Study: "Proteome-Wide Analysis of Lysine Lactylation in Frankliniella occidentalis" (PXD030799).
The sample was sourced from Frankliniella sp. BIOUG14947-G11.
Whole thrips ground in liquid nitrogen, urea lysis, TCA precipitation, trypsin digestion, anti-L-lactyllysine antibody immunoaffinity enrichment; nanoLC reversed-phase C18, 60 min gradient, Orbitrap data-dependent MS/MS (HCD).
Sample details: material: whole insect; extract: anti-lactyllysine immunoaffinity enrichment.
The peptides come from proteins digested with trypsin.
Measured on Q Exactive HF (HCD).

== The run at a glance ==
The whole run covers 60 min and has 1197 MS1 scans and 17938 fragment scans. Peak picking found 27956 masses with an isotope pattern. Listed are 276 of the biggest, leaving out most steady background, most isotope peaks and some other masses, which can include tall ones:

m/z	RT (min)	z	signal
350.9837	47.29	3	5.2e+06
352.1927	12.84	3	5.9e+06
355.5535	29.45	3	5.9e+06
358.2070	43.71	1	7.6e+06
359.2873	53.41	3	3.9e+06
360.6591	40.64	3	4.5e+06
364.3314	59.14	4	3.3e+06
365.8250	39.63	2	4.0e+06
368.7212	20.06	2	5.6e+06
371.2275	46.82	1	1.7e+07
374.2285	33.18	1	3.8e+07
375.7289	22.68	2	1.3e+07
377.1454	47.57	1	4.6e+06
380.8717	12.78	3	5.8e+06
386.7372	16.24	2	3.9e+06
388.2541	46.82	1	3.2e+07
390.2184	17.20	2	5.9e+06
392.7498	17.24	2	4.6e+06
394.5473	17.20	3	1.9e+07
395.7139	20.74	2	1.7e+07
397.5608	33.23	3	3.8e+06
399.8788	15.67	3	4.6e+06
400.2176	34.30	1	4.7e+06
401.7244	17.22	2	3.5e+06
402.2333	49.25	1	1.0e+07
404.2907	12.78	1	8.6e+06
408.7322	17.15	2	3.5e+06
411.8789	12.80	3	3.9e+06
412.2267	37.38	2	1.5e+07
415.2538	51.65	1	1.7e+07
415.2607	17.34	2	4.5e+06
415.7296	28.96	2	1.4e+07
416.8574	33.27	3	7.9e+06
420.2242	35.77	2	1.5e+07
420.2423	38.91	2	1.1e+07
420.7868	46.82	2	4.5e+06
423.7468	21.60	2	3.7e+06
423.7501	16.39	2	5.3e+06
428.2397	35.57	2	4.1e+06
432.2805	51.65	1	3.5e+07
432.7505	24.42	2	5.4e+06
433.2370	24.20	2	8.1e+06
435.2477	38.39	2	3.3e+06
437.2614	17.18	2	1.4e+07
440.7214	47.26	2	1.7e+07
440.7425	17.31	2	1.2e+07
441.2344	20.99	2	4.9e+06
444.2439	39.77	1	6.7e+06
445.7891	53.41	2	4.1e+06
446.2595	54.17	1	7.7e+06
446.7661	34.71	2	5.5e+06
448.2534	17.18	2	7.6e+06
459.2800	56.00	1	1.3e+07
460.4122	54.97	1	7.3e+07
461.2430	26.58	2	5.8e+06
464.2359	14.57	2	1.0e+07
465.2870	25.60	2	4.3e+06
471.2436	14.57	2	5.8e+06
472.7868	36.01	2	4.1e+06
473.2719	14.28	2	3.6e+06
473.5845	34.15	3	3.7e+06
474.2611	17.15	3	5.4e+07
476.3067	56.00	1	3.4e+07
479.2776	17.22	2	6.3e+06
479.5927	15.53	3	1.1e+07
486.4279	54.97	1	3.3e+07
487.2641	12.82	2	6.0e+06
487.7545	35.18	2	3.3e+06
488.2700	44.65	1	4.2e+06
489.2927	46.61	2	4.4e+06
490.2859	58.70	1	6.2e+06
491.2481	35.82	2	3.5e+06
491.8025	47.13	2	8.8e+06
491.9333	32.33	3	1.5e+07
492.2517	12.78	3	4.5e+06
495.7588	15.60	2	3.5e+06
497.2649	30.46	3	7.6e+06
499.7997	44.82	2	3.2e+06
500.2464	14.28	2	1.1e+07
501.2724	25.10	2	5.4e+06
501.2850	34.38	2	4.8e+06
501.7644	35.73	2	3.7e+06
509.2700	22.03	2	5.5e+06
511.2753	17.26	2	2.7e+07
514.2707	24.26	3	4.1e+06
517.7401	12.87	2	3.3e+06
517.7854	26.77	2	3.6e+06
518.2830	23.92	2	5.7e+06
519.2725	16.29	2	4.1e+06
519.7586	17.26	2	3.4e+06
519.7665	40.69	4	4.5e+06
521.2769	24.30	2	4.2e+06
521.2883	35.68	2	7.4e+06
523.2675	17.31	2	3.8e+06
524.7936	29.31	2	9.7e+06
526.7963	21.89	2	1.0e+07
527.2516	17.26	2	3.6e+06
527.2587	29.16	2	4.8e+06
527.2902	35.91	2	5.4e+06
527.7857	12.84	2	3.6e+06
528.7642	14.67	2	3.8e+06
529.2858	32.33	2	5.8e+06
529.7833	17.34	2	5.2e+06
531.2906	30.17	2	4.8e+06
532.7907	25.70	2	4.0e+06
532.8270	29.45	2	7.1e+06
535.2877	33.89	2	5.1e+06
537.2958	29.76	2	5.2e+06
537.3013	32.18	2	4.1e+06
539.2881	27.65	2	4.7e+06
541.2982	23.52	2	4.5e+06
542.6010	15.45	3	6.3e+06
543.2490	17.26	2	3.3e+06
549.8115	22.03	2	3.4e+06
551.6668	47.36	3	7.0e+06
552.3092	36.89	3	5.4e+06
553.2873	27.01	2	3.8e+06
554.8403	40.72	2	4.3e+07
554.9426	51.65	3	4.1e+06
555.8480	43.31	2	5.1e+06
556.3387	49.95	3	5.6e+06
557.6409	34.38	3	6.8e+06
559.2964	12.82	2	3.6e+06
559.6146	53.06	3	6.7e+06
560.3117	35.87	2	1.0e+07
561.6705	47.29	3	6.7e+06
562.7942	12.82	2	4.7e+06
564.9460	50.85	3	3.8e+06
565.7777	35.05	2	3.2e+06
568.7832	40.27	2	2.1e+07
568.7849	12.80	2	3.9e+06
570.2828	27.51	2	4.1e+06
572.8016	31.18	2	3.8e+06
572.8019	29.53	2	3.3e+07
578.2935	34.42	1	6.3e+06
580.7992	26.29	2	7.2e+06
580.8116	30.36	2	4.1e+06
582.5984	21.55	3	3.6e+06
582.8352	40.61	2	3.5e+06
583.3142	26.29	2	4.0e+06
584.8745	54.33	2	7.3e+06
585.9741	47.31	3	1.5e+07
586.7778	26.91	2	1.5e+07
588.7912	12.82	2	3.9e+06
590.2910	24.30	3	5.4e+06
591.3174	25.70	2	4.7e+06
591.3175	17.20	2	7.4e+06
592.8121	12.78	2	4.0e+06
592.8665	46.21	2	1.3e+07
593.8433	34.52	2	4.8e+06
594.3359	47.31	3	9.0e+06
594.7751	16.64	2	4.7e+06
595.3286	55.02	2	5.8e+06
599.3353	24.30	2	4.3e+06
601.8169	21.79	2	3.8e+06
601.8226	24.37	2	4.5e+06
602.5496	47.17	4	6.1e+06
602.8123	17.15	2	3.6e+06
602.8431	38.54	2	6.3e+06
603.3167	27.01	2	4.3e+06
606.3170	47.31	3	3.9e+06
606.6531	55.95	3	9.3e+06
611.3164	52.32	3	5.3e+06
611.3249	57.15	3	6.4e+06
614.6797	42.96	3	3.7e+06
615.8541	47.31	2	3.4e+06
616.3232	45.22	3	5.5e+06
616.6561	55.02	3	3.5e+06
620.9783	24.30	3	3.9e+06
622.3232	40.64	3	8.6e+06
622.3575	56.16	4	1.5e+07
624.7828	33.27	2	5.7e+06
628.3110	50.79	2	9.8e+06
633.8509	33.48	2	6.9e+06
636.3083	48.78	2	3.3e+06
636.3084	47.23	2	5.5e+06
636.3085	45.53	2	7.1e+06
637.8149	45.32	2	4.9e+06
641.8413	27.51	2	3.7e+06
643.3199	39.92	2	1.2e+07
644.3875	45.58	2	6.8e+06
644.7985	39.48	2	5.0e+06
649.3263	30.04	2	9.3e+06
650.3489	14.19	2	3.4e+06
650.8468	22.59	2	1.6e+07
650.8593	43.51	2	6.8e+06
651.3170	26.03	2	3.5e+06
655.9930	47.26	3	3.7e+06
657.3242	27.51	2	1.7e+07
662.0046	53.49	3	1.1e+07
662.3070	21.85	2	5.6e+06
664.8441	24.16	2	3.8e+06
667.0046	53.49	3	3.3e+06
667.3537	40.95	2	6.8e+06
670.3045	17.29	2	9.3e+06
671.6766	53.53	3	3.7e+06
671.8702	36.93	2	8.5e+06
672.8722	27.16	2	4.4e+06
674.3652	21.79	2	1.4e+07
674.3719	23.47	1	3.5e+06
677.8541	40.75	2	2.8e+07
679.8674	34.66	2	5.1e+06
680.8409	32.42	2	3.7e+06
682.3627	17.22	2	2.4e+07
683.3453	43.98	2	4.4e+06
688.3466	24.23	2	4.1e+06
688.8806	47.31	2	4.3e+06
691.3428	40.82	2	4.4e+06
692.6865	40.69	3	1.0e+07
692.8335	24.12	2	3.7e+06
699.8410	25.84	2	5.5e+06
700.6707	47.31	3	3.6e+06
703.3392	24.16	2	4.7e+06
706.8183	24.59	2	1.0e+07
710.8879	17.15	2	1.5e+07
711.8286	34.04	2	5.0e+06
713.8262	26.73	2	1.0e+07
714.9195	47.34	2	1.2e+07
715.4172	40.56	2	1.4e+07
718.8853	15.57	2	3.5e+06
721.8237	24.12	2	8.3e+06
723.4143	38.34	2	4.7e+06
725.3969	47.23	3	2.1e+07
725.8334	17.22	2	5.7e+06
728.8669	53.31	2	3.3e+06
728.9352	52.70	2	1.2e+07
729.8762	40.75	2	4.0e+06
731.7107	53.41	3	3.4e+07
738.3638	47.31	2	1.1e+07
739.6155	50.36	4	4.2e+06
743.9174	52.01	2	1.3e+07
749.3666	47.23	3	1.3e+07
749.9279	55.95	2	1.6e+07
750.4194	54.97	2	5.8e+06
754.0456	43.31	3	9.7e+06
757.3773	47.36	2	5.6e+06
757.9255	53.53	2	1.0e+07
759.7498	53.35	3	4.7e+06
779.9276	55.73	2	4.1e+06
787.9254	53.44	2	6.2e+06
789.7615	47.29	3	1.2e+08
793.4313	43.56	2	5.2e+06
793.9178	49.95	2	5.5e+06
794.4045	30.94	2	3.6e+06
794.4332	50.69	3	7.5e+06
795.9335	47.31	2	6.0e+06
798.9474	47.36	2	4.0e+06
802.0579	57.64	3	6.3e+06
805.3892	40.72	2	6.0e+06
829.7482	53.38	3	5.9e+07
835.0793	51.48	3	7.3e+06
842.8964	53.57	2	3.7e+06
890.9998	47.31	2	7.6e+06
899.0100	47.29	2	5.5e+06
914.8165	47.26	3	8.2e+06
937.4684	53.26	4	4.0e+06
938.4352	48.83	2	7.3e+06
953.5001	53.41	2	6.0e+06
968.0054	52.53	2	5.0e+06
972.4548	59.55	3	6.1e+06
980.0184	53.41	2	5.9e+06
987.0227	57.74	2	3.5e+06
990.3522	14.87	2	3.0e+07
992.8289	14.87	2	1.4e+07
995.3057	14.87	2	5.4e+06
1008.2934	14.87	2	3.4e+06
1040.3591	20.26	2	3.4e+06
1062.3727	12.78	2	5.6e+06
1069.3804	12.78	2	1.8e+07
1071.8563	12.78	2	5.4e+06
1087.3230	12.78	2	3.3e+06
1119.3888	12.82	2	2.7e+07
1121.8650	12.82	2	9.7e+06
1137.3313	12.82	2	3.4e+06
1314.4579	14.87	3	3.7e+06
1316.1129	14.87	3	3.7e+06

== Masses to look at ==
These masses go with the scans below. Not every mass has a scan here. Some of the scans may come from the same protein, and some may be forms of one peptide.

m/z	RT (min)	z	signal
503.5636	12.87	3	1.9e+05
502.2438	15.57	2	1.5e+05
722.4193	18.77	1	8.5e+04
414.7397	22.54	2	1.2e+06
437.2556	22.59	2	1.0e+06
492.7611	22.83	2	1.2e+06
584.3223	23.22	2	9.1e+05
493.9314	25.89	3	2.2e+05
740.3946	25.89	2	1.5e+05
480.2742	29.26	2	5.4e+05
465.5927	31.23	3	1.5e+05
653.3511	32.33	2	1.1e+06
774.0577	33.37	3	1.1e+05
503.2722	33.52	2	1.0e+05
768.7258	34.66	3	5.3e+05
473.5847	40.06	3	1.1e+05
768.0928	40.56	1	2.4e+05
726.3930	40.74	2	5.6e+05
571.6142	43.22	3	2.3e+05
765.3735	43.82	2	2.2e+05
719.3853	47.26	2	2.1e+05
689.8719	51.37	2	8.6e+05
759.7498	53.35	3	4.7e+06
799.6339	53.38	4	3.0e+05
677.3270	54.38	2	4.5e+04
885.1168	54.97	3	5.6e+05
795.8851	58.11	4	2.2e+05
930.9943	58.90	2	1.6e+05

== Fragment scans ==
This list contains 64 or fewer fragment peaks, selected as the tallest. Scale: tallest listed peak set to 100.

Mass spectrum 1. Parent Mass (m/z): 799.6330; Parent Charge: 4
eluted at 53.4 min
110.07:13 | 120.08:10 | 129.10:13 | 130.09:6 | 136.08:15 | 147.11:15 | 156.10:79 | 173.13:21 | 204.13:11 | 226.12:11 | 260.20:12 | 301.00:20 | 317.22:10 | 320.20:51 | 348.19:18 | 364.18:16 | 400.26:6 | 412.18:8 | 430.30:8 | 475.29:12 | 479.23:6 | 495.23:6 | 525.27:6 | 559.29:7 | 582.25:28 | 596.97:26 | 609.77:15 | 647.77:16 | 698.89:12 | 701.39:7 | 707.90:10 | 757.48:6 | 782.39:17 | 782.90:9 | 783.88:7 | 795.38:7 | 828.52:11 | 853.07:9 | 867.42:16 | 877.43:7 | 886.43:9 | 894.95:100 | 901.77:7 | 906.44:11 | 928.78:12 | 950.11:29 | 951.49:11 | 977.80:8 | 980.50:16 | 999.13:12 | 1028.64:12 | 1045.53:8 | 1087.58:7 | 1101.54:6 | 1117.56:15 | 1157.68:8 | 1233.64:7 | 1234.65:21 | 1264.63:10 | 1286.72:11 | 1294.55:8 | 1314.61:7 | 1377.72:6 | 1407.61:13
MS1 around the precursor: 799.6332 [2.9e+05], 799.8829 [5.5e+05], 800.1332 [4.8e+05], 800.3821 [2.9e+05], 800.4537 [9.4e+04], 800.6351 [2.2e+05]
Possible sequences:
1. K(+72.02)FMSM(+15.99)HQQGMLPQGEIFHLYNDSQLK | likely
2. K(+72.02)FM(+15.99)SMHQQGMLPQGEIFHLYNDSQLK | long shot
Same sequence; the site is what is uncertain.
Protein: Allergen Cr-PI-like (LOC113214392, A0A6J1TCU3, Frankliniella occidentalis)
Interpreted peaks under the best match: y1 = 147.11; y2 = 260.20; y4 = 475.29; y7 = 867.42; y8 = 980.50; y9 = 1117.56; y9 2+ = 559.29; y10 = 1264.63; y11 = 1377.72; y13 2+ = 782.39; y15 2+ = 894.95; y15 3+ = 596.97; y16 2+ = 951.49; y18 2+ = 1045.53; y22 3+ = 877.43; y23 3+ = 906.44; y24 3+ = 950.11; y25 3+ = 999.13; b2 = 348.19; b3 = 479.23; b9 2+ = 582.25; b10 = 1294.55; b10 2+ = 647.77; b11 = 1407.61; y1-H2O = 129.10; y1-NH3 = 130.09; y15-NH3 2+ = 886.43; a1 = 173.13; a2 = 320.20; precursor-NH3 4+ = 795.38; PQ internal = 226.12; PQGE internal = 412.18; PQGEI internal = 525.27; imm(H) = 110.07; imm(F) = 120.08; imm(Y) = 136.08

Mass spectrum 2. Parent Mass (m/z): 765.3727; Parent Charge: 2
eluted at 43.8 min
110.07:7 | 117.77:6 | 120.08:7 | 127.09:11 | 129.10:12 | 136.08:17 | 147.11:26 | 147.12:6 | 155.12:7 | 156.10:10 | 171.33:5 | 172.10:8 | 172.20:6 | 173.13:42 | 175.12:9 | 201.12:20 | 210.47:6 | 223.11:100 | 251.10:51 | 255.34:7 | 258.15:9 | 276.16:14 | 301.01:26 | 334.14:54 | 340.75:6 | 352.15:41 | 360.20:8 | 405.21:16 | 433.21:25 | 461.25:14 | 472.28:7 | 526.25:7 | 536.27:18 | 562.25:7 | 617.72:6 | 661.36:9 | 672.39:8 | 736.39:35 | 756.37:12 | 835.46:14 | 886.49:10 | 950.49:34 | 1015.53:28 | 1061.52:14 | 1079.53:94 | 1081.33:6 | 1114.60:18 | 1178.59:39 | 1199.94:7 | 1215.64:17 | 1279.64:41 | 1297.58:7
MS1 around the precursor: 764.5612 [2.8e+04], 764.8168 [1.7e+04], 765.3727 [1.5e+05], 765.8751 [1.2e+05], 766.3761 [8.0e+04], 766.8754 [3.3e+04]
Possible sequences:
1. SYTVEDVK(+72.02)M(+15.99)IEK | very likely
Protein: Allergen Cr-PI-like (LOC113214392, A0A6J1TCU3, Frankliniella occidentalis)
Interpreted peaks: y1 = 147.11; y2 = 276.16; y4 = 536.27; y5 = 736.39; y6 = 835.46; y7 = 950.49; y8 = 1079.53; y9 = 1178.59; y10 = 1279.64; b2 = 251.10; b3 = 352.15; y1-H2O = 129.10; y2-H2O = 258.15; y4-CH4SO = 472.28; y5-CH4SO = 672.39; y7-CH4SO = 886.49; y8-CH4SO = 1015.53; y8-H2O = 1061.52; y9-CH4SO = 1114.60; y10-CH4SO = 1215.64; b3-H2O = 334.14; b4-H2O = 433.21; b5-H2O = 562.25; a2 = 223.11; precursor-H2O 2+ = 756.37; TV-CO internal = 173.13; TV internal = 201.12; K(+72.02)M(+15.99)I internal = 461.25; imm(Y) = 136.08

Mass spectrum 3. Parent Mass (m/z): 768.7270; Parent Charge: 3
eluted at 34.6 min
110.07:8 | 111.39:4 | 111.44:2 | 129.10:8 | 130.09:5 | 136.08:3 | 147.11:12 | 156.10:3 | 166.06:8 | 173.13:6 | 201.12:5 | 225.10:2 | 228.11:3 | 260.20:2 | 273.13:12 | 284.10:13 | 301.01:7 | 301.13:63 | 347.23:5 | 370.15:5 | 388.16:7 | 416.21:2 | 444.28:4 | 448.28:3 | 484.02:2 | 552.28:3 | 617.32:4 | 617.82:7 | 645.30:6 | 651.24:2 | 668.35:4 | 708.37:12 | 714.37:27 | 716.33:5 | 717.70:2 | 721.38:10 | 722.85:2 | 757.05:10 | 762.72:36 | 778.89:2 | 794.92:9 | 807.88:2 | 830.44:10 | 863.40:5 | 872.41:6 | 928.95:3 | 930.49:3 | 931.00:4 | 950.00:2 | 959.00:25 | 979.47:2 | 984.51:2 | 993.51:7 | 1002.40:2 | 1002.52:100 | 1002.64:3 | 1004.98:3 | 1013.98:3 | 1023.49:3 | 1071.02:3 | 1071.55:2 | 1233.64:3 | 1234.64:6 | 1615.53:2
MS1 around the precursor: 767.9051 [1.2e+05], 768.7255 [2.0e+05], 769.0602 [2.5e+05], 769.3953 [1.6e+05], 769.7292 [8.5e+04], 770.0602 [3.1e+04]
Possible sequences:
1. YHSGK(+72.02)AFPARPENSELTSLK | very likely
Protein: Allergen Cr-PI-like (LOC113214392, A0A6J1TCU3, Frankliniella occidentalis)
Interpreted peaks: y1 = 147.11; y2 = 260.20; y3 = 347.23; y4 = 448.28; y13 2+ = 721.38; y14 2+ = 794.92; y15 2+ = 830.44; y16 2+ = 930.49; y17 2+ = 959.00; y18 2+ = 1002.52; y19 3+ = 714.37; b2 = 301.13; b3 = 388.16; b5 = 645.30; b6 = 716.33; b7 = 863.40; b14 2+ = 807.88; b15 2+ = 872.41; b16 2+ = 928.95; b17 2+ = 979.47; y1-H2O = 129.10; y1-NH3 = 130.09; y17-H2O 2+ = 950.00; y18-H2O 2+ = 993.51; b3-H2O = 370.15; b18-H2O 2+ = 1013.98; b19-NH3 2+ = 1071.02; a2 = 273.13; precursor-H2O 3+ = 762.72; SL-CO internal = 173.13; SL internal = 201.12; HS internal = 225.10; SGK(+72.02)A internal = 416.21; imm(H) = 110.07; imm(Y) = 136.08; y16 2+ isotope = 931.00

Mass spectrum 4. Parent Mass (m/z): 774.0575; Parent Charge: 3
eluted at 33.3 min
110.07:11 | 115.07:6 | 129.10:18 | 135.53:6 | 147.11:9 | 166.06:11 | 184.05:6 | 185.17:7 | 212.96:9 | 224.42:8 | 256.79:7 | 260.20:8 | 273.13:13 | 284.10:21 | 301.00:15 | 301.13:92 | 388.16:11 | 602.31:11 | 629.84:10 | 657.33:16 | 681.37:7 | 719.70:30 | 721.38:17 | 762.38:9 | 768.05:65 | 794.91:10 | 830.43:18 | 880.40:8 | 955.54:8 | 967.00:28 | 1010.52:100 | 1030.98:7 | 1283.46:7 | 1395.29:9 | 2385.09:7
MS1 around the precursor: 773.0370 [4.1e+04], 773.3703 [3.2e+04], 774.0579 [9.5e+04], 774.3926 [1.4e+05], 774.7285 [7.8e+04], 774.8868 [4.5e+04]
Possible sequences:
1. YHSGK(+86.04)AFPARPENSELTSLK as its M+2 isotope | toss-up
Protein: Allergen Cr-PI-like (LOC113214392, A0A6J1TCU3, Frankliniella occidentalis), if the peptide is right
Interpreted peaks: y1 = 147.11; y2 = 260.20; y13 2+ = 721.38; y14 2+ = 794.91; y15 2+ = 830.43; b2 = 301.13; b3 = 388.16; y1-H2O = 129.10; b13-H2O 2+ = 762.38; a2 = 273.13; imm(H) = 110.07

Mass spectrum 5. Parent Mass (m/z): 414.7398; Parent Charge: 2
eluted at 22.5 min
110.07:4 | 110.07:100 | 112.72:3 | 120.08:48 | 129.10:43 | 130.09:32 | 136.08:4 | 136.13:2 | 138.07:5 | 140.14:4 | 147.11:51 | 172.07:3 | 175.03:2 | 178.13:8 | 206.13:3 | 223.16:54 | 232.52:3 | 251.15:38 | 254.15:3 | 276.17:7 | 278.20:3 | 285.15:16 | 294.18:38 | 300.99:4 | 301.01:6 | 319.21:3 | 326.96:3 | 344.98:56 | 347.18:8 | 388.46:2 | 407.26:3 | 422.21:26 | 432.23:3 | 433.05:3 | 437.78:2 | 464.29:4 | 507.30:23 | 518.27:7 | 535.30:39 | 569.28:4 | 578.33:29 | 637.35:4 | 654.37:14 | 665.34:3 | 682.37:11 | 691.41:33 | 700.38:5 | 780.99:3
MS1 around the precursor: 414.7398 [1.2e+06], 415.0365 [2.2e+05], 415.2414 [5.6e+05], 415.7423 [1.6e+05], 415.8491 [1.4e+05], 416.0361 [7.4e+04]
Possible sequences:
1. HINGLFK | near certain
Protein: Allergen Cr-PI-like (LOC113214392, A0A6J1TCU3, Frankliniella occidentalis)
Interpreted peaks: y1 = 147.11; y2 = 294.18; y3 = 407.26; y4 = 464.29; y5 = 578.33; y6 = 691.41; b2 = 251.15; b4 = 422.21; b5 = 535.30; b6 = 682.37; y1-H2O = 129.10; y1-NH3 = 130.09; y2-H2O = 276.17; b3-H2O = 347.18; b5-NH3 = 518.27; b6-NH3 = 665.34; a2 = 223.16; a5 = 507.30; a6 = 654.37; NG internal = 172.07; ING internal = 285.15; NGLF internal = 432.23; imm(H) = 110.07; imm(F) = 120.08

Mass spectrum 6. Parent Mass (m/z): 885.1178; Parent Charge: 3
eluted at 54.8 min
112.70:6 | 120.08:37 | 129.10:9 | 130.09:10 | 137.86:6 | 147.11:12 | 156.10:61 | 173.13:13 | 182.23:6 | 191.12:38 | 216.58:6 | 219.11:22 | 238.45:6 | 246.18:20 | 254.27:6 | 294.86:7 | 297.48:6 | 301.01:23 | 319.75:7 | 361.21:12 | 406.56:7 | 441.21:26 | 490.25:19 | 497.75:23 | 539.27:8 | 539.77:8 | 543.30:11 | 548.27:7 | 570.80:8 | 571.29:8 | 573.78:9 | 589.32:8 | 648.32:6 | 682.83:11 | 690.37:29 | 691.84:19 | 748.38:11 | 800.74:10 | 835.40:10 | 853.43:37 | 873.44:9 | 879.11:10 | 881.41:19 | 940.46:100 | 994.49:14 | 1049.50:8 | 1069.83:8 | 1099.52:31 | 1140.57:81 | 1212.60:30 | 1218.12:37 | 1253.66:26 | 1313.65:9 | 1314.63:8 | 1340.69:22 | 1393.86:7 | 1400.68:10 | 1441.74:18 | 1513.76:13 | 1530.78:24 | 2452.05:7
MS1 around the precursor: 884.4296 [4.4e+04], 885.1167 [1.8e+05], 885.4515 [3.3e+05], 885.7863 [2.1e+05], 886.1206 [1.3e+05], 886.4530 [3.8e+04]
Possible sequences:
1. AFPARPENSELTSLK(+72.02)SYTVEDVK | very likely
Protein: Allergen Cr-PI-like (LOC113214392, A0A6J1TCU3, Frankliniella occidentalis)
Interpreted peaks: y1 = 147.11; y2 = 246.18; y3 = 361.21; y4 = 490.25; y5 = 589.32; y6 = 690.37; y7 = 853.43; y8 = 940.46; y9 = 1140.57; y9 2+ = 570.80; y10 = 1253.66; y11 = 1340.69; y12 = 1441.74; y21 2+ = 1218.12; b2 = 219.11; b5 = 543.30; b10 = 1099.52; b11 = 1212.60; b12 = 1313.65; b13 = 1400.68; b14 = 1513.76; y1-H2O = 129.10; y1-NH3 = 130.09; b12-H2O 2+ = 648.32; b13-H2O 2+ = 691.84; b14-H2O 2+ = 748.38; a2 = 191.12; precursor-H2O 3+ = 879.11; imm(F) = 120.08

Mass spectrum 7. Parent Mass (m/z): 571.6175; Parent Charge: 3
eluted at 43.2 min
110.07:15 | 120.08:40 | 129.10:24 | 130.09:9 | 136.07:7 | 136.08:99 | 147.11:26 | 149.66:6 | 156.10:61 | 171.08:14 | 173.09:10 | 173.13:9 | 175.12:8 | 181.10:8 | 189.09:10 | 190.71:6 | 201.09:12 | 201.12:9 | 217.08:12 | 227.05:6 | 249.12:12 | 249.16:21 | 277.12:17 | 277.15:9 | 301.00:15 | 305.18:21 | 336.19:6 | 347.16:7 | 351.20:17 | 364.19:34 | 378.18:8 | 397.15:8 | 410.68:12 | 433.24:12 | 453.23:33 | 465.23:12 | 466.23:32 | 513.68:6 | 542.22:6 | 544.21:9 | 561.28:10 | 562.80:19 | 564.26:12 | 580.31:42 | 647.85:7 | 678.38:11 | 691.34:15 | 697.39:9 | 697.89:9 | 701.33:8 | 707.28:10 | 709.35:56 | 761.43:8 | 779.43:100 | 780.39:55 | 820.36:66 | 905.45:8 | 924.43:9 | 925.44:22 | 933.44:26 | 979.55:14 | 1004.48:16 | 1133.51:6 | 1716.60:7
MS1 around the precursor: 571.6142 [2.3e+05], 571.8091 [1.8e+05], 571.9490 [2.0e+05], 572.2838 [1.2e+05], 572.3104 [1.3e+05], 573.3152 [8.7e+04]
Possible sequences:
1. LYFHGSDIAEFQSAK | very likely
Protein: Allergen Cr-PI-like (LOC113214392, A0A6J1TCU3, Frankliniella occidentalis)
Interpreted peaks: y1 = 147.11; y3 = 305.18; y4 = 433.24; y5 = 580.31; y6 = 709.35; y7 = 780.39; b2 = 277.15; b4 = 561.28; b7 = 820.36; b7 2+ = 410.68; b8 = 933.44; b9 = 1004.48; y1-H2O = 129.10; y1-NH3 = 130.09; y2-NH3 = 201.12; y6-H2O = 691.34; a2 = 249.16; a8 = 905.45; AE-CO internal = 173.09; AE internal = 201.09; EF-CO internal = 249.12; EF internal = 277.12; HGSD internal = 397.15; imm(H) = 110.07; imm(F) = 120.08; imm(Y) = 136.08

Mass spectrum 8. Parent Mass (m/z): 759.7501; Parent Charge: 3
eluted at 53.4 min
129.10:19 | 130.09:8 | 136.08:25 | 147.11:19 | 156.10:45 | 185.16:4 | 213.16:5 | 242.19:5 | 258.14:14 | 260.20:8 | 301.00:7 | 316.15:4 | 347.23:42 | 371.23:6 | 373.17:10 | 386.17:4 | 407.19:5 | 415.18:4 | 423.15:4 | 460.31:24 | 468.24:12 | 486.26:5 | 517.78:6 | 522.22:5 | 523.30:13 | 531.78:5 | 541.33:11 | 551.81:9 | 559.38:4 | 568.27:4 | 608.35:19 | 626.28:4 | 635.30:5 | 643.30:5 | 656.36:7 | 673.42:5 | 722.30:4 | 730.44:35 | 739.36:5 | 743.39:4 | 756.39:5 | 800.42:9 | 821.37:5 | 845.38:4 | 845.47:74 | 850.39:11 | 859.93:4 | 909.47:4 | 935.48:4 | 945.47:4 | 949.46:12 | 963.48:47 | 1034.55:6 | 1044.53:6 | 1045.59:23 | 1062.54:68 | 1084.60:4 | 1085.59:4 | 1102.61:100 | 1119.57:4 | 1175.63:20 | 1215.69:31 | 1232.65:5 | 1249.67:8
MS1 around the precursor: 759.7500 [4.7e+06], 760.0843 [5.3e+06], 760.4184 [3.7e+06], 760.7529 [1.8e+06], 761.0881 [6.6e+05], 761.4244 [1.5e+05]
Possible sequences:
1. IKDAIDSGYVIGK(+72.02)DGNVISIK | very likely
Protein: Allergen Cr-PI-like (LOC113214392, A0A6J1TCU3, Frankliniella occidentalis)
Interpreted peaks: y1 = 147.11; y2 = 260.20; y3 = 347.23; y4 = 460.31; y5 = 559.38; y6 = 673.42; y7 = 730.44; y8 = 845.47; y9 = 1045.59; y9 2+ = 523.30; y10 = 1102.61; y10 2+ = 551.81; y11 = 1215.69; y11 2+ = 608.35; b2 = 242.19; b5 = 541.33; b6 = 656.36; b7 = 743.39; b8 = 800.42; b9 = 963.48; b10 = 1062.54; b10 2+ = 531.78; b11 = 1175.63; b12 = 1232.65; b16 2+ = 859.93; b17 2+ = 909.47; y1-H2O = 129.10; y1-NH3 = 130.09; y10-H2O = 1084.60; y10-NH3 = 1085.59; b9-H2O = 945.47; b10-H2O = 1044.53; a9 = 935.48; a10 = 1034.55; VI-CO internal = 185.16; VI internal = 213.16; GK(+72.02) internal = 258.14; K(+72.02)D internal = 316.15; IGK(+72.02) internal = 371.23; GK(+72.02)D internal = 373.17; DGNV internal = 386.17; SGYV internal = 407.19; DAID internal = 415.18; DSGY internal = 423.15; IGK(+72.02)D internal = 486.26; imm(Y) = 136.08

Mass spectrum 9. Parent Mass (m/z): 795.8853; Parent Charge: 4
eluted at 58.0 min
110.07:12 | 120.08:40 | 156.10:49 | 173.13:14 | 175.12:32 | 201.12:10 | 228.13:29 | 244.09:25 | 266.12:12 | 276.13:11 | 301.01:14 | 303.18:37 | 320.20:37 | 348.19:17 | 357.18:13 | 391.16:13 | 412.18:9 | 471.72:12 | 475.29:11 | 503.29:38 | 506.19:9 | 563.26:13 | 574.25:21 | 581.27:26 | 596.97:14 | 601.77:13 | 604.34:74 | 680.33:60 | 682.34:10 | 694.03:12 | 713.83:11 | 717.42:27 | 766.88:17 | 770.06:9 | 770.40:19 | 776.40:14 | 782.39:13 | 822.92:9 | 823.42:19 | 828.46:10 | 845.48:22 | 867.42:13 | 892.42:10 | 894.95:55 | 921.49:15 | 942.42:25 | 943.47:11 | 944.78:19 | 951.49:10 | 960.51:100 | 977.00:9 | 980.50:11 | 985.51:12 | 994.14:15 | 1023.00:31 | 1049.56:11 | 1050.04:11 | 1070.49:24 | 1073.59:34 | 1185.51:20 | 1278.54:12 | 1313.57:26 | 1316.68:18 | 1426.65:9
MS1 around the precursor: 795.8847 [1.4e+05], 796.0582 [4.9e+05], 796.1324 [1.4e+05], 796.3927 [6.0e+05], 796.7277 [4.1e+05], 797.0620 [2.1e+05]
Possible sequences:
1. K(+72.02)FMSMHQQGMLPQGEIFHLYNDSQLK as its M+1 isotope | toss-up
Protein: Allergen Cr-PI-like (LOC113214392, A0A6J1TCU3, Frankliniella occidentalis), if the peptide is right
Interpreted peaks: y4 = 475.29; y7 = 867.42; y8 = 980.50; y13 2+ = 782.39; y15 2+ = 894.95; y15 3+ = 596.97; y16 2+ = 951.49; y24 3+ = 944.78; b2 = 348.19; b9 2+ = 574.25; b10 = 1278.54; a1 = 173.13; a2 = 320.20; PQGE internal = 412.18; imm(H) = 110.07; imm(F) = 120.08

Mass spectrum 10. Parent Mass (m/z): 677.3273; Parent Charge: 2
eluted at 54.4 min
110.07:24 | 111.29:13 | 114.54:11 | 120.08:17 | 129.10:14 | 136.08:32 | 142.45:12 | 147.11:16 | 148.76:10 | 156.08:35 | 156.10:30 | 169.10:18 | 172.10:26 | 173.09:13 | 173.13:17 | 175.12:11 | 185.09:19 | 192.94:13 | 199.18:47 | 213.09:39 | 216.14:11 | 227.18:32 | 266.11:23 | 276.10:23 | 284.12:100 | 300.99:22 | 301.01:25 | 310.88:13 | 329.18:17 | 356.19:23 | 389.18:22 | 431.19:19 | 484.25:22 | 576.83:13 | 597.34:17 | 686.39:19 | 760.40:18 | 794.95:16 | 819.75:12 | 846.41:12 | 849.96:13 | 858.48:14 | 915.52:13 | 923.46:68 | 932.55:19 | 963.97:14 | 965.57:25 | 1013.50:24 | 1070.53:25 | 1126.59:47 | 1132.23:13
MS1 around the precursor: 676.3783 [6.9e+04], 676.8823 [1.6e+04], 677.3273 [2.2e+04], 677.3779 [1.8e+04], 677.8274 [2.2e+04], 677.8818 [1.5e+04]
Possible sequences:
1. DPAFYYIQK(+72.02)H | very likely
Protein: Allergen Cr-PI-like (LOC113214392, A0A6J1TCU3, Frankliniella occidentalis)
Interpreted peaks: y1 = 156.08; y2 = 356.19; y3 = 484.25; y4 = 597.34; y5 = 760.40; y6 = 923.46; y7 = 1070.53; b2 = 213.09; b3 = 284.12; b4 = 431.19; b3-H2O = 266.11; a2 = 185.09; PA internal = 169.10; QK(+72.02) internal = 329.18; imm(H) = 110.07; imm(F) = 120.08; imm(Y) = 136.08

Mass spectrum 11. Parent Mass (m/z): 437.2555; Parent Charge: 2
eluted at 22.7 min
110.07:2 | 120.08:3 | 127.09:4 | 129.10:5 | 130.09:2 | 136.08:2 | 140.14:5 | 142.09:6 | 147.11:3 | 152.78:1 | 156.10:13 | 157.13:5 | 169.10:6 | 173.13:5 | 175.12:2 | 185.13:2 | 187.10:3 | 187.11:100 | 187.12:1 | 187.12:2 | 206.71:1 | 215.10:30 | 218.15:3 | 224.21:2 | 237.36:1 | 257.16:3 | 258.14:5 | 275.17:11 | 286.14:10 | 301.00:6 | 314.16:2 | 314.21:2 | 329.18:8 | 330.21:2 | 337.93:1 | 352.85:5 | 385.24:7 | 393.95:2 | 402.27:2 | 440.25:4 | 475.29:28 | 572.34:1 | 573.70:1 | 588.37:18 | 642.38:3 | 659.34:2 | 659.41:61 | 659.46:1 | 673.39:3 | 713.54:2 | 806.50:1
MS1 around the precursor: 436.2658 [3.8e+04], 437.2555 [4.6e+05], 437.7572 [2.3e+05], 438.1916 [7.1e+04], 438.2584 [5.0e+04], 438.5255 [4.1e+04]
Possible sequences:
1. DVAIK(+72.02)QK | likely
Protein: Allergen Cr-PI-like (LOC113214392, A0A6J1TCU3, Frankliniella occidentalis), if the peptide is right
Interpreted peaks: y1 = 147.11; y2 = 275.17; y3 = 475.29; y4 = 588.37; y5 = 659.41; y5 2+ = 330.21; b2 = 215.10; b3 = 286.14; y1-H2O = 129.10; y1-NH3 = 130.09; y2-H2O = 257.16; y5-NH3 = 642.38; a2 = 187.11; a3 = 258.14; AI-CO internal = 157.13; AI internal = 185.13; IK(+72.02) internal = 314.21; K(+72.02)Q internal = 329.18; AIK(+72.02) internal = 385.24

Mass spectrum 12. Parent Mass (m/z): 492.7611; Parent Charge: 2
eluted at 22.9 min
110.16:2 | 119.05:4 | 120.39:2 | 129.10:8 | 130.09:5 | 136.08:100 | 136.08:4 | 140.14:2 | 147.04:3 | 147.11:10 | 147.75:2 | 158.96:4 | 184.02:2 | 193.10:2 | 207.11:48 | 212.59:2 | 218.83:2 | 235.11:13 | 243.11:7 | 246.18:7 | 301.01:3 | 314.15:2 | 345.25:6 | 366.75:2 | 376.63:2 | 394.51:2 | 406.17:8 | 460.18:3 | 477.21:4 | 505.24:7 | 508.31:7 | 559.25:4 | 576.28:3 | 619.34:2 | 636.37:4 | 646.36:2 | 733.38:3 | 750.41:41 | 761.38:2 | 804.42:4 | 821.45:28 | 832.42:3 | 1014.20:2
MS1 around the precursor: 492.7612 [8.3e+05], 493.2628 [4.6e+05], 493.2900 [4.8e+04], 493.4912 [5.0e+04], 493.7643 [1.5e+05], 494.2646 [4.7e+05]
Possible sequences:
1. YANQYVVK | near certain
Protein: Allergen Cr-PI-like (LOC113214392, A0A6J1TCU3, Frankliniella occidentalis)
Interpreted peaks: y1 = 147.11; y2 = 246.18; y3 = 345.25; y4 = 508.31; y5 = 636.37; y6 = 750.41; y7 = 821.45; b2 = 235.11; b4 = 477.21; y1-H2O = 129.10; y1-NH3 = 130.09; y5-NH3 = 619.34; y6-NH3 = 733.38; y7-NH3 = 804.42; b4-NH3 = 460.18; a2 = 207.11; NQ internal = 243.11; ANQ internal = 314.15; NQY internal = 406.17; NQYV internal = 505.24; imm(Y) = 136.08

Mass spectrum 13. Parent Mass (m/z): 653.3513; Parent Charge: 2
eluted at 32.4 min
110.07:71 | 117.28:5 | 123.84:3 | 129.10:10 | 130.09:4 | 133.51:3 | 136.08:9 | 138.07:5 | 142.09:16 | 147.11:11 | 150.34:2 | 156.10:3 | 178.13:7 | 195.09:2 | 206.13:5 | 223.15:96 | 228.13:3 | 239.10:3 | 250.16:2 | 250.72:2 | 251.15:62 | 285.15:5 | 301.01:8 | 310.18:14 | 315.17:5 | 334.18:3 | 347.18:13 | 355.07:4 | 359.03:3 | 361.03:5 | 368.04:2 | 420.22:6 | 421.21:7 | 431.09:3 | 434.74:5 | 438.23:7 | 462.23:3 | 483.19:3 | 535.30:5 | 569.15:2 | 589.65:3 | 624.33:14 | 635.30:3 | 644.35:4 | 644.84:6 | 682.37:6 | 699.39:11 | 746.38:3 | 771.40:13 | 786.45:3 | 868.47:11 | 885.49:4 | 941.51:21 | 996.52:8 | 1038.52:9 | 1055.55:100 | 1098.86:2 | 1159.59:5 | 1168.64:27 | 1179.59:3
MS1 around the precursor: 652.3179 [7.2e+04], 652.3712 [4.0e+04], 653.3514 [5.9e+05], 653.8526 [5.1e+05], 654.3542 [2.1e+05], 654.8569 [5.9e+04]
Relative to scan 5, the neutral mass is about 477.22 Da heavier. Recurring here: scan 5's b2, b5, b6 and y1. Moved by the same mass: that scan's y2 to 771.40 (y5 here), y4 to 941.51 (y7 here), y5 to 1055.55 (y8 here), y6 to 1168.64 (y9 here).
Possible sequences:
1. HINGLFK(+58.01)QYK | likely
Protein: Allergen Cr-PI-like (LOC113214392, A0A6J1TCU3, Frankliniella occidentalis), if the peptide is right
Interpreted peaks: y1 = 147.11; y2 = 310.18; y3 = 438.23; y4 = 624.33; y5 = 771.40; y7 = 941.51; y8 = 1055.55; y9 = 1168.64; b2 = 251.15; b5 = 535.30; b6 = 682.37; b7 = 868.47; b7 2+ = 434.74; b8 = 996.52; b9 = 1159.59; y1-H2O = 129.10; y1-NH3 = 130.09; y3-H2O = 420.22; y3-NH3 = 421.21; y8-NH3 = 1038.52; b3-H2O = 347.18; a2 = 223.15; precursor-H2O 2+ = 644.35; precursor-NH3 2+ = 644.84; IN internal = 228.13; ING internal = 285.15; K(+58.01)Q internal = 315.17; FK(+58.01) internal = 334.18; FK(+58.01)Q internal = 462.23; imm(H) = 110.07; imm(Y) = 136.08

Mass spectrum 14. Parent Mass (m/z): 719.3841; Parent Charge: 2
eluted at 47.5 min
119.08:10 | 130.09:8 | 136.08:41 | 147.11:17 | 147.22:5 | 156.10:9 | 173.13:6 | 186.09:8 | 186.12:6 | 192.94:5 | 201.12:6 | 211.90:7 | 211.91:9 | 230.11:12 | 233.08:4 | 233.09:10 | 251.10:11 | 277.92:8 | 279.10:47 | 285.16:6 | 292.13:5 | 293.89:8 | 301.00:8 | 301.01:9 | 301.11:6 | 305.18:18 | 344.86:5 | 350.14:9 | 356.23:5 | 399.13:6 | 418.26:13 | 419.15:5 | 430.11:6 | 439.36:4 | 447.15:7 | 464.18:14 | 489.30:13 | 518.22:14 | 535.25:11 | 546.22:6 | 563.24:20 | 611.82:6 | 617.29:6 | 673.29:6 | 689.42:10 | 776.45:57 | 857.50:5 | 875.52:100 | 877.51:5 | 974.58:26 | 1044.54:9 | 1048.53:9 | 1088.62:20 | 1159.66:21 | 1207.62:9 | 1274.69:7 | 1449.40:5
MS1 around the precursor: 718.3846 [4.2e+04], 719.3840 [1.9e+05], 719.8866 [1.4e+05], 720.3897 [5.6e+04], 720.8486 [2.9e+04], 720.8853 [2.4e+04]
Possible sequences:
1. YDANVVSK(+72.02)ALGTK | very likely
Protein: Coatomer subunit beta' (LOC113207838, A0A6J1SH86, Frankliniella occidentalis)
Interpreted peaks: y1 = 147.11; y3 = 305.18; y4 = 418.26; y5 = 489.30; y6 = 689.42; y7 = 776.45; y8 = 875.52; y9 = 974.58; y10 = 1088.62; y11 = 1159.66; y12 = 1274.69; b2 = 279.10; b3 = 350.14; b4 = 464.18; b5 = 563.24; y1-NH3 = 130.09; y8-H2O = 857.50; b4-NH3 = 447.15; b5-NH3 = 546.22; a2 = 251.10; a5 = 535.25; AN internal = 186.09; ANV internal = 285.16; DAN internal = 301.11; imm(Y) = 136.08

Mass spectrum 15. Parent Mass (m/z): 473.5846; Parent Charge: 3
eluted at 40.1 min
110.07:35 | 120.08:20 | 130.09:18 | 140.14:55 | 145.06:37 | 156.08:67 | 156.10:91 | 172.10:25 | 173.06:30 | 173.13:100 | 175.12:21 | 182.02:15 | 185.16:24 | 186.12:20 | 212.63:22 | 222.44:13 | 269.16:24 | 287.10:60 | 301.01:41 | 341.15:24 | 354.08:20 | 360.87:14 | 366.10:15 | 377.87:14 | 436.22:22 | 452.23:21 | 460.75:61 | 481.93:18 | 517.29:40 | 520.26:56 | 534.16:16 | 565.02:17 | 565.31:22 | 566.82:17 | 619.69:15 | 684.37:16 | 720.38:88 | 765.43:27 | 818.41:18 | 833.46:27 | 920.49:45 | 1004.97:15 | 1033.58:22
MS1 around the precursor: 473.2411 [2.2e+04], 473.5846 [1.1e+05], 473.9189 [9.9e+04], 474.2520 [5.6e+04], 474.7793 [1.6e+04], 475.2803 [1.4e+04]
Possible sequences:
1. DGNVISIK(+72.02)NHIH | very likely
Protein: Allergen Cr-PI-like (LOC113214392, A0A6J1TCU3, Frankliniella occidentalis)
Interpreted peaks: y1 = 156.08; y2 = 269.16; y4 = 520.26; y5 = 720.38; y6 = 833.46; y7 = 920.49; y7 2+ = 460.75; y8 = 1033.58; y8 2+ = 517.29; y9 2+ = 566.82; b2 = 173.06; b3 = 287.10; a2 = 145.06; K(+72.02)NH internal = 452.23; IK(+72.02)NH internal = 565.31; imm(H) = 110.07

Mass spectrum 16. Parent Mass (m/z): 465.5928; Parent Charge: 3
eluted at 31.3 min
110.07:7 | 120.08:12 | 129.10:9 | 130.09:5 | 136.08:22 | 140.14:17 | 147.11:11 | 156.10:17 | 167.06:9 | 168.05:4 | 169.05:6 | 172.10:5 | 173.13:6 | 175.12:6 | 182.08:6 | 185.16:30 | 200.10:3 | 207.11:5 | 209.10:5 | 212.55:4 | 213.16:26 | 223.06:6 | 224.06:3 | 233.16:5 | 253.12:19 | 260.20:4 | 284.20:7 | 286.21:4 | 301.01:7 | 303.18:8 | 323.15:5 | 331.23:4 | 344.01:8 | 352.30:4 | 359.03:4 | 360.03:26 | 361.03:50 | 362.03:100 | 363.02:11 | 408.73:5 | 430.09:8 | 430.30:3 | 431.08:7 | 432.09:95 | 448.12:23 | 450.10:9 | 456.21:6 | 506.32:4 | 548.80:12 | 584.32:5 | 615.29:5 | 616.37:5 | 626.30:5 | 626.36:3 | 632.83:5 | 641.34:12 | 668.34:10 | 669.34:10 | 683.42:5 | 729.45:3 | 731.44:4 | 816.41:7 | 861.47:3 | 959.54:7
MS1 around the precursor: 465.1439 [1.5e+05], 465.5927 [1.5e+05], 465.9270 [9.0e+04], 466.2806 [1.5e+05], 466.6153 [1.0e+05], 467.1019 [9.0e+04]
Possible sequences:
1. INAHVDK(+72.02)DVAIK | toss-up
Protein: Allergen Cr-PI-like (LOC113214392, A0A6J1TCU3, Frankliniella occidentalis), if the peptide is right
Interpreted peaks: y1 = 147.11; y2 = 260.20; y3 = 331.23; y4 = 430.30; y8 = 959.54; y9 2+ = 548.80; y10 2+ = 584.32; y11 2+ = 641.34; y1-H2O = 129.10; y1-NH3 = 130.09; y11-NH3 2+ = 632.83; imm(H) = 110.07

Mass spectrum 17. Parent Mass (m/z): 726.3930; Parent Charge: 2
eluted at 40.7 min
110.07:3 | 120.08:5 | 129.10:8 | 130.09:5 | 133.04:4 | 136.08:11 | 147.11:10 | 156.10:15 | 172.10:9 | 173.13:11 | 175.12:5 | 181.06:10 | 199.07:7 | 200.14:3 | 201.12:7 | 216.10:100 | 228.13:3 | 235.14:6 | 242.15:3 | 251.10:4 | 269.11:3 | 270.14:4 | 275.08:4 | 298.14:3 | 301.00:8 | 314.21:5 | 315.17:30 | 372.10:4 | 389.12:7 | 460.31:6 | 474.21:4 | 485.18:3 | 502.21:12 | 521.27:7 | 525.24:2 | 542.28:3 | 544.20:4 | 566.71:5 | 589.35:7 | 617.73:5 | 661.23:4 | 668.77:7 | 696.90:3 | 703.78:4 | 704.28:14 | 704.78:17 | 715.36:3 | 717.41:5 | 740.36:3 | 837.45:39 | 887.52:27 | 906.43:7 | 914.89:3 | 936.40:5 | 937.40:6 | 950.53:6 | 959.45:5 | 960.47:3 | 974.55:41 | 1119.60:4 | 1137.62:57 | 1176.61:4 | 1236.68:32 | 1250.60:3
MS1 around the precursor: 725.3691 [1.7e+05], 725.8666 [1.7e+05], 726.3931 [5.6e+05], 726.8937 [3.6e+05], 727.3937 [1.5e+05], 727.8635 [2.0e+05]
Possible sequences:
1. SQVYSGLQEK(+72.02)IK | very likely
Protein: Golgin subfamily A member 4 isoform X1 (LOC113211411, A0A9C6X6S6, Frankliniella occidentalis)
Interpreted peaks: y1 = 147.11; y3 = 460.31; y4 = 589.35; y5 = 717.41; y7 = 887.52; y8 = 974.55; y9 = 1137.62; y10 = 1236.68; b2 = 216.10; b3 = 315.17; y1-H2O = 129.10; y1-NH3 = 130.09; y9-H2O = 1119.60; b2-NH3 = 199.07; b3-NH3 = 298.14; QV-CO internal = 200.14; QV internal = 228.13; LQ internal = 242.15; YS internal = 251.10; K(+72.02)I internal = 314.21; imm(Y) = 136.08

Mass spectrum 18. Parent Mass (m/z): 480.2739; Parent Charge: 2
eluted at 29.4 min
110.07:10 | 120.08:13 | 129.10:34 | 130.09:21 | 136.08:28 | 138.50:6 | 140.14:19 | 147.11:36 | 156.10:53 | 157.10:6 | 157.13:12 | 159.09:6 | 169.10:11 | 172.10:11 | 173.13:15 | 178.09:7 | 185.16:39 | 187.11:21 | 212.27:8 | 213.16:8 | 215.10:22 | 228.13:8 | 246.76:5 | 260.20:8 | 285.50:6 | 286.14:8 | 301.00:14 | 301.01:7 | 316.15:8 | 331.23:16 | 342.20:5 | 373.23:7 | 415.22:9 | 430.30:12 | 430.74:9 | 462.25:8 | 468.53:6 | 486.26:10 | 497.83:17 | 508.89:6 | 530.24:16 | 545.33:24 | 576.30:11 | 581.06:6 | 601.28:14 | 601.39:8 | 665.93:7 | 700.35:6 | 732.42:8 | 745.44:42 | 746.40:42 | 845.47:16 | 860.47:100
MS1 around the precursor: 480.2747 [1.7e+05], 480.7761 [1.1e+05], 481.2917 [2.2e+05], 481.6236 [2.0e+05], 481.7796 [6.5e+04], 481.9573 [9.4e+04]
Possible sequences:
1. VDK(+72.02)DVAIK | very likely
Protein: Allergen Cr-PI-like (LOC113214392, A0A6J1TCU3, Frankliniella occidentalis)
Interpreted peaks: y1 = 147.11; y2 = 260.20; y3 = 331.23; y4 = 430.30; y5 = 545.33; y6 = 745.44; y6 2+ = 373.23; y7 = 860.47; y7 2+ = 430.74; b2 = 215.10; b3 = 415.22; b4 = 530.24; b6 = 700.35; y1-H2O = 129.10; y1-NH3 = 130.09; a2 = 187.11; DVA internal = 286.14; DK(+72.02) internal = 316.15; K(+72.02)DVA internal = 486.26

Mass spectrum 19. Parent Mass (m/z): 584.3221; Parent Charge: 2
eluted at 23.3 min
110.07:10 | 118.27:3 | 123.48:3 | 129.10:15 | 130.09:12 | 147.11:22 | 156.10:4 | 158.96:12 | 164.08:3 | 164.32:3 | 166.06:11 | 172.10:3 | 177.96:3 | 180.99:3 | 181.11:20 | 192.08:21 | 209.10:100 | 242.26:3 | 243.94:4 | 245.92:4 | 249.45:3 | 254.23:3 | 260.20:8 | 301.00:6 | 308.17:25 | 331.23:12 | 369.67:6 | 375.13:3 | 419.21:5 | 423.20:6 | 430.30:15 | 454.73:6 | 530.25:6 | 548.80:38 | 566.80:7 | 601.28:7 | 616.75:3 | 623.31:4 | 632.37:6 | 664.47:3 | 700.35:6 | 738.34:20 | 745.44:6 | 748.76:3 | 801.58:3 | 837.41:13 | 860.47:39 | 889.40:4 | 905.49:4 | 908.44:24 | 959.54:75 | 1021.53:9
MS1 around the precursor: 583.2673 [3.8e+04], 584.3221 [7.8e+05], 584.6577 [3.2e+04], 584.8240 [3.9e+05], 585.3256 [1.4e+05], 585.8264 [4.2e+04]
Relative to scan 18, the neutral mass is about 208.10 Da heavier. The peaks in common include scan 18's y1, y2, y3, y4, y6 and y7. Moved by the same mass: scan 18's b2 to 423.20 (b4 here), b3 to 623.31 (b5 here), b4 to 738.34 (b6 here), b6 to 908.44 (b8 here).
Possible sequences:
1. AHVDK(+72.02)DVAIK | very likely
Protein: Allergen Cr-PI-like (LOC113214392, A0A6J1TCU3, Frankliniella occidentalis)
Interpreted peaks: y1 = 147.11; y2 = 260.20; y3 = 331.23; y4 = 430.30; y6 = 745.44; y7 = 860.47; y8 = 959.54; y9 2+ = 548.80; b2 = 209.10; b3 = 308.17; b4 = 423.20; b5 = 623.31; b6 = 738.34; b6 2+ = 369.67; b7 = 837.41; b7 2+ = 419.21; b8 = 908.44; b8 2+ = 454.73; b9 = 1021.53; y1-H2O = 129.10; y1-NH3 = 130.09; a2 = 181.11; VDK(+72.02)D internal = 530.25; imm(H) = 110.07

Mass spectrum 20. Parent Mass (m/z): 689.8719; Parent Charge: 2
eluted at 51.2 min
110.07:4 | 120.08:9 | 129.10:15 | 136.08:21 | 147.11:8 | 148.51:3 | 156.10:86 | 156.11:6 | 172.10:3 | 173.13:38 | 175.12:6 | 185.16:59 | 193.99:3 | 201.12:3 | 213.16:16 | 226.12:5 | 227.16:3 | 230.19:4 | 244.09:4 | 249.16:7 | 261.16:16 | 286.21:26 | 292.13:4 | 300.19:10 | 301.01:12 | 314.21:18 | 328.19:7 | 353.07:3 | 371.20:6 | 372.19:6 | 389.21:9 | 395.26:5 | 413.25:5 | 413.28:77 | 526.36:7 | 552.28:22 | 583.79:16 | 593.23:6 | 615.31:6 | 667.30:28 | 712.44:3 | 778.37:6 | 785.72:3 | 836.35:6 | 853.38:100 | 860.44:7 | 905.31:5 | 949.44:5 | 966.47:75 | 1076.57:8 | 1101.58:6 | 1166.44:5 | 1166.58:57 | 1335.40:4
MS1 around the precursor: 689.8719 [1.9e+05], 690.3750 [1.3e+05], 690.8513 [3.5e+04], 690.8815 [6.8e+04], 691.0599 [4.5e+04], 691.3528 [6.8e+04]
Possible sequences:
1. LVK(+72.02)IWDYQNK | very likely
Protein: Coatomer subunit beta' (LOC113207838, A0A6J1SH86, Frankliniella occidentalis)
Interpreted peaks: y1 = 147.11; y2 = 261.16; y3 = 389.21; y4 = 552.28; y5 = 667.30; y6 = 853.38; y7 = 966.47; y8 = 1166.58; y8 2+ = 583.79; b2 = 213.16; b3 = 413.28; b4 = 526.36; b5 = 712.44; y1-H2O = 129.10; y3-H2O = 371.20; y3-NH3 = 372.19; y6-NH3 = 836.35; y7-NH3 = 949.44; b3-H2O = 395.26; a2 = 185.16; K(+72.02)I-CO internal = 286.21; YQ internal = 292.13; VK(+72.02) internal = 300.19; K(+72.02)I internal = 314.21; WDYQ internal = 593.23; K(+72.02)IWD internal = 615.31; imm(Y) = 136.08

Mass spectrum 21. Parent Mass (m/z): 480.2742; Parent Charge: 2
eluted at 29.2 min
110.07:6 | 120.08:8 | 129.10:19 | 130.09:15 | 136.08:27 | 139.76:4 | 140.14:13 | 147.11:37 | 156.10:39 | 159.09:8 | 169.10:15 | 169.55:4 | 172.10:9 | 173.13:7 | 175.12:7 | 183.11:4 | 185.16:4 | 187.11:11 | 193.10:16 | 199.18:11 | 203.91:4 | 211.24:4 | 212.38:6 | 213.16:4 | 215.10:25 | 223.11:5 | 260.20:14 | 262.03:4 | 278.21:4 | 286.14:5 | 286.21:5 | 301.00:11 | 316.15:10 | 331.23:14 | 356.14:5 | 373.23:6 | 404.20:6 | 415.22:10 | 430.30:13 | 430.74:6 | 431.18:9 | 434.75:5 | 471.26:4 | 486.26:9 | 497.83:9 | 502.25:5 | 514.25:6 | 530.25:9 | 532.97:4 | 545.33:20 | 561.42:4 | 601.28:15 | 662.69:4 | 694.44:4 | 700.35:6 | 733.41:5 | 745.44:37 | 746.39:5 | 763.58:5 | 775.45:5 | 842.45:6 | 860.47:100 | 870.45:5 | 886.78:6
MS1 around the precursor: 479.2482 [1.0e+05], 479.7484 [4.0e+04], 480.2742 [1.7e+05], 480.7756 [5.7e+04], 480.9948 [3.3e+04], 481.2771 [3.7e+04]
Same precursor as scan 18 and at about the same time. Recurring here: that scan's y2, y3, y4, y5, y6, y6 2+, y7 and y7 2+.
Possible sequences:
1. VDK(+72.02)DVAIK | very likely
Protein: Allergen Cr-PI-like (LOC113214392, A0A6J1TCU3, Frankliniella occidentalis)
Interpreted peaks: y1 = 147.11; y2 = 260.20; y3 = 331.23; y4 = 430.30; y5 = 545.33; y6 = 745.44; y6 2+ = 373.23; y7 = 860.47; y7 2+ = 430.74; b2 = 215.10; b3 = 415.22; b4 = 530.25; b6 = 700.35; y1-H2O = 129.10; y1-NH3 = 130.09; a2 = 187.11; a4 = 502.25; precursor-H2O 2+ = 471.26; DVA internal = 286.14; DK(+72.02) internal = 316.15; DK(+72.02)D internal = 431.18; K(+72.02)DVA internal = 486.26

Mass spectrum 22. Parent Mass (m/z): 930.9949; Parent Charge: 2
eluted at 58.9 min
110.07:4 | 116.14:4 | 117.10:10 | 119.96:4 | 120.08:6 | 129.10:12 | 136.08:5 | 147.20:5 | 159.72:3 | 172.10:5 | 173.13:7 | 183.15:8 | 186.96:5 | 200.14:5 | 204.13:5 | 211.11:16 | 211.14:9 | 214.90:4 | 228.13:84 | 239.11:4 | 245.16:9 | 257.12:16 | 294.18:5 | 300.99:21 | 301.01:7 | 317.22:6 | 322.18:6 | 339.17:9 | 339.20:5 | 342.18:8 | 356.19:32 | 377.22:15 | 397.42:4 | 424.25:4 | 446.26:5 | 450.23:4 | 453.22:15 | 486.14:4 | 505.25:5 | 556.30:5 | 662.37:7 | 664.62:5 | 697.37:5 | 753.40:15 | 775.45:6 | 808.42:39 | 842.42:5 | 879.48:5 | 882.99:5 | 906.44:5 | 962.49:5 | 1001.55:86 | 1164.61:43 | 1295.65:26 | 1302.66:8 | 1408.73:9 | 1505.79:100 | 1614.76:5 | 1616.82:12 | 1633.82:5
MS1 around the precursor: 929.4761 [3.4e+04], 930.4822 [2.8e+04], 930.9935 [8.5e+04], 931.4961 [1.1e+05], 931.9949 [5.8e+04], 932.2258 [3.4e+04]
Possible sequences:
1. VQQPLMYP(+15.99)ELK(+72.02)ELGK | very likely
Protein: Allergen Cr-PI-like (LOC113214392, A0A6J1TCU3, Frankliniella occidentalis)
Interpreted peaks: y2 = 204.13; y3 = 317.22; y4 = 446.26; y8 = 1001.55; y9 = 1164.61; y10 = 1295.65; y11 = 1408.73; y12 = 1505.79; y12 2+ = 753.40; b2 = 228.13; b3 = 356.19; b6 = 697.37; y1-H2O = 129.10; y13-NH3 = 1616.82; y13-H2O 2+ = 808.42; b2-NH3 = 211.11; b3-NH3 = 339.17; b7-H2O = 842.42; a2 = 200.14; PL-CO internal = 183.15; PL internal = 211.14; QQ internal = 257.12; QPL internal = 339.20; PLM internal = 342.18; PLMY internal = 505.25; P(+15.99)ELK(+72.02) internal = 556.30; imm(Y) = 136.08

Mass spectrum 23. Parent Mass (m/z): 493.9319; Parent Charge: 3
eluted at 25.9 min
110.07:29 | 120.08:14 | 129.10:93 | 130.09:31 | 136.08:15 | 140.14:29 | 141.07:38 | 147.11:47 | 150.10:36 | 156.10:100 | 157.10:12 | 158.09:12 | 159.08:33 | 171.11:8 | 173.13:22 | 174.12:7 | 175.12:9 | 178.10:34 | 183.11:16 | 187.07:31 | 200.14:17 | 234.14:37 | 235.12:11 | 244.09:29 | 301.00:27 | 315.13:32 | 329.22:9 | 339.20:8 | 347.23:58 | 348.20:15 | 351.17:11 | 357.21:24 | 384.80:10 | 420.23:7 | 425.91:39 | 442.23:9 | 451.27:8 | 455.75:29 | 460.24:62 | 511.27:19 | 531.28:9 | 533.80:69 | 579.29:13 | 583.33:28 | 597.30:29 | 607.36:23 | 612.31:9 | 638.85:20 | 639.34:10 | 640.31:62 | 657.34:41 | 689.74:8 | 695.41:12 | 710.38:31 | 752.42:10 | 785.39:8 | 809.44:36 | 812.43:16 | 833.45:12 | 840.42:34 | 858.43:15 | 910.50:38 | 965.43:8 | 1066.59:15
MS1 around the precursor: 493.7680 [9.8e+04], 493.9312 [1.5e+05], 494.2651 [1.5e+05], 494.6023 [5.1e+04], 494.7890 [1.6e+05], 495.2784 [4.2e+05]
Possible sequences:
1. ADQVGVK(+72.02)LHPESK | very likely
Protein: thioredoxin-disulfide reductase (NADPH) (LOC113201828, A0A6J1RX75, Frankliniella occidentalis)
Interpreted peaks: y1 = 147.11; y2 = 234.14; y4 = 460.24; y5 = 597.30; y6 = 710.38; y7 = 910.50; y7 2+ = 455.75; y9 = 1066.59; y9 2+ = 533.80; y10 2+ = 583.33; b2 = 187.07; b3 = 315.13; y1-H2O = 129.10; y1-NH3 = 130.09; y4-H2O = 442.23; y5-H2O = 579.29; y11-NH3 2+ = 638.85; a2 = 159.08; LHP internal = 348.20; GVK(+72.02) internal = 357.21; K(+72.02)LH internal = 451.27; imm(H) = 110.07

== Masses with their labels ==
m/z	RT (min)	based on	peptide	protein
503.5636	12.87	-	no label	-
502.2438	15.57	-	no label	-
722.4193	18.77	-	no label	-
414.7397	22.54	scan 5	HINGLFK	Allergen Cr-PI-like (A0A6J1TCU3)
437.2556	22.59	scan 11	DVAIK(+72.02)QK (uncertain)	Allergen Cr-PI-like (A0A6J1TCU3), if the peptide is right
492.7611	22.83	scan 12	YANQYVVK	Allergen Cr-PI-like (A0A6J1TCU3)
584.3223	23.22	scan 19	AHVDK(+72.02)DVAIK	Allergen Cr-PI-like (A0A6J1TCU3)
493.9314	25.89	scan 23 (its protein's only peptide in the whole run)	ADQVGVK(+72.02)LHPESK	thioredoxin-disulfide reductase (NADPH) (A0A6J1RX75) (rests on one peptide)
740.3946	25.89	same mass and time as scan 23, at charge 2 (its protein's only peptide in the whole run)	ADQVGVK(+72.02)LHPESK	thioredoxin-disulfide reductase (NADPH) (A0A6J1RX75) (rests on one peptide)
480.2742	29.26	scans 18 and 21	VDK(+72.02)DVAIK	Allergen Cr-PI-like (A0A6J1TCU3)
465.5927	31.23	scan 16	INAHVDK(+72.02)DVAIK (only a guess)	Allergen Cr-PI-like (A0A6J1TCU3), if the peptide is right
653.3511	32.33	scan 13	HINGLFK(+58.01)QYK (uncertain)	Allergen Cr-PI-like (A0A6J1TCU3), if the peptide is right
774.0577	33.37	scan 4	YHSGK(+86.04)AFPARPENSELTSLK as its M+2 isotope (only a guess)	Allergen Cr-PI-like (A0A6J1TCU3), if the peptide is right
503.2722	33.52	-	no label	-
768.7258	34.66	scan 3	YHSGK(+72.02)AFPARPENSELTSLK	Allergen Cr-PI-like (A0A6J1TCU3)
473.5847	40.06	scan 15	DGNVISIK(+72.02)NHIH	Allergen Cr-PI-like (A0A6J1TCU3)
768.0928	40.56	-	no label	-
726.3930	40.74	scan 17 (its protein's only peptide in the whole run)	SQVYSGLQEK(+72.02)IK	Golgin subfamily A member 4 isoform X1 (A0A9C6X6S6) (rests on one peptide)
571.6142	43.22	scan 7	LYFHGSDIAEFQSAK	Allergen Cr-PI-like (A0A6J1TCU3)
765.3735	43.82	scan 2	SYTVEDVK(+72.02)M(+15.99)IEK	Allergen Cr-PI-like (A0A6J1TCU3)
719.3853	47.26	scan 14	YDANVVSK(+72.02)ALGTK	Coatomer subunit beta' (A0A6J1SH86)
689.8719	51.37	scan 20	LVK(+72.02)IWDYQNK	Coatomer subunit beta' (A0A6J1SH86)
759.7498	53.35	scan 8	IKDAIDSGYVIGK(+72.02)DGNVISIK	Allergen Cr-PI-like (A0A6J1TCU3)
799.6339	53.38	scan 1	K(+72.02)FMSM(+15.99)HQQGMLPQGEIFHLYNDSQLK (site uncertain)	Allergen Cr-PI-like (A0A6J1TCU3)
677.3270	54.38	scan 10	DPAFYYIQK(+72.02)H	Allergen Cr-PI-like (A0A6J1TCU3)
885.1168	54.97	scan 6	AFPARPENSELTSLK(+72.02)SYTVEDVK	Allergen Cr-PI-like (A0A6J1TCU3)
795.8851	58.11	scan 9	K(+72.02)FMSMHQQGMLPQGEIFHLYNDSQLK as its M+1 isotope (only a guess)	Allergen Cr-PI-like (A0A6J1TCU3), if the peptide is right
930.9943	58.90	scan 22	VQQPLMYP(+15.99)ELK(+72.02)ELGK	Allergen Cr-PI-like (A0A6J1TCU3)

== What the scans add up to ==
- Scans 1, 2, 3, 5, 6, 7, 8, 10, 12, 15, 18, 19, 21 and 22: 13 peptides of Allergen Cr-PI-like (LOC113214392, A0A6J1TCU3, Frankliniella occidentalis). These scans cover residues 32-41, 52-66, 77-110, 173-187, 296-327, 329-353 and 411-426 of its 747 residues. Scans 4, 9, 11, 13 and 16 may belong here too.
- Scans 14 and 20: 2 peptides of Coatomer subunit beta' (LOC113207838, A0A6J1SH86, Frankliniella occidentalis). These scans cover residues 210-219 and 492-504 of its 981 residues.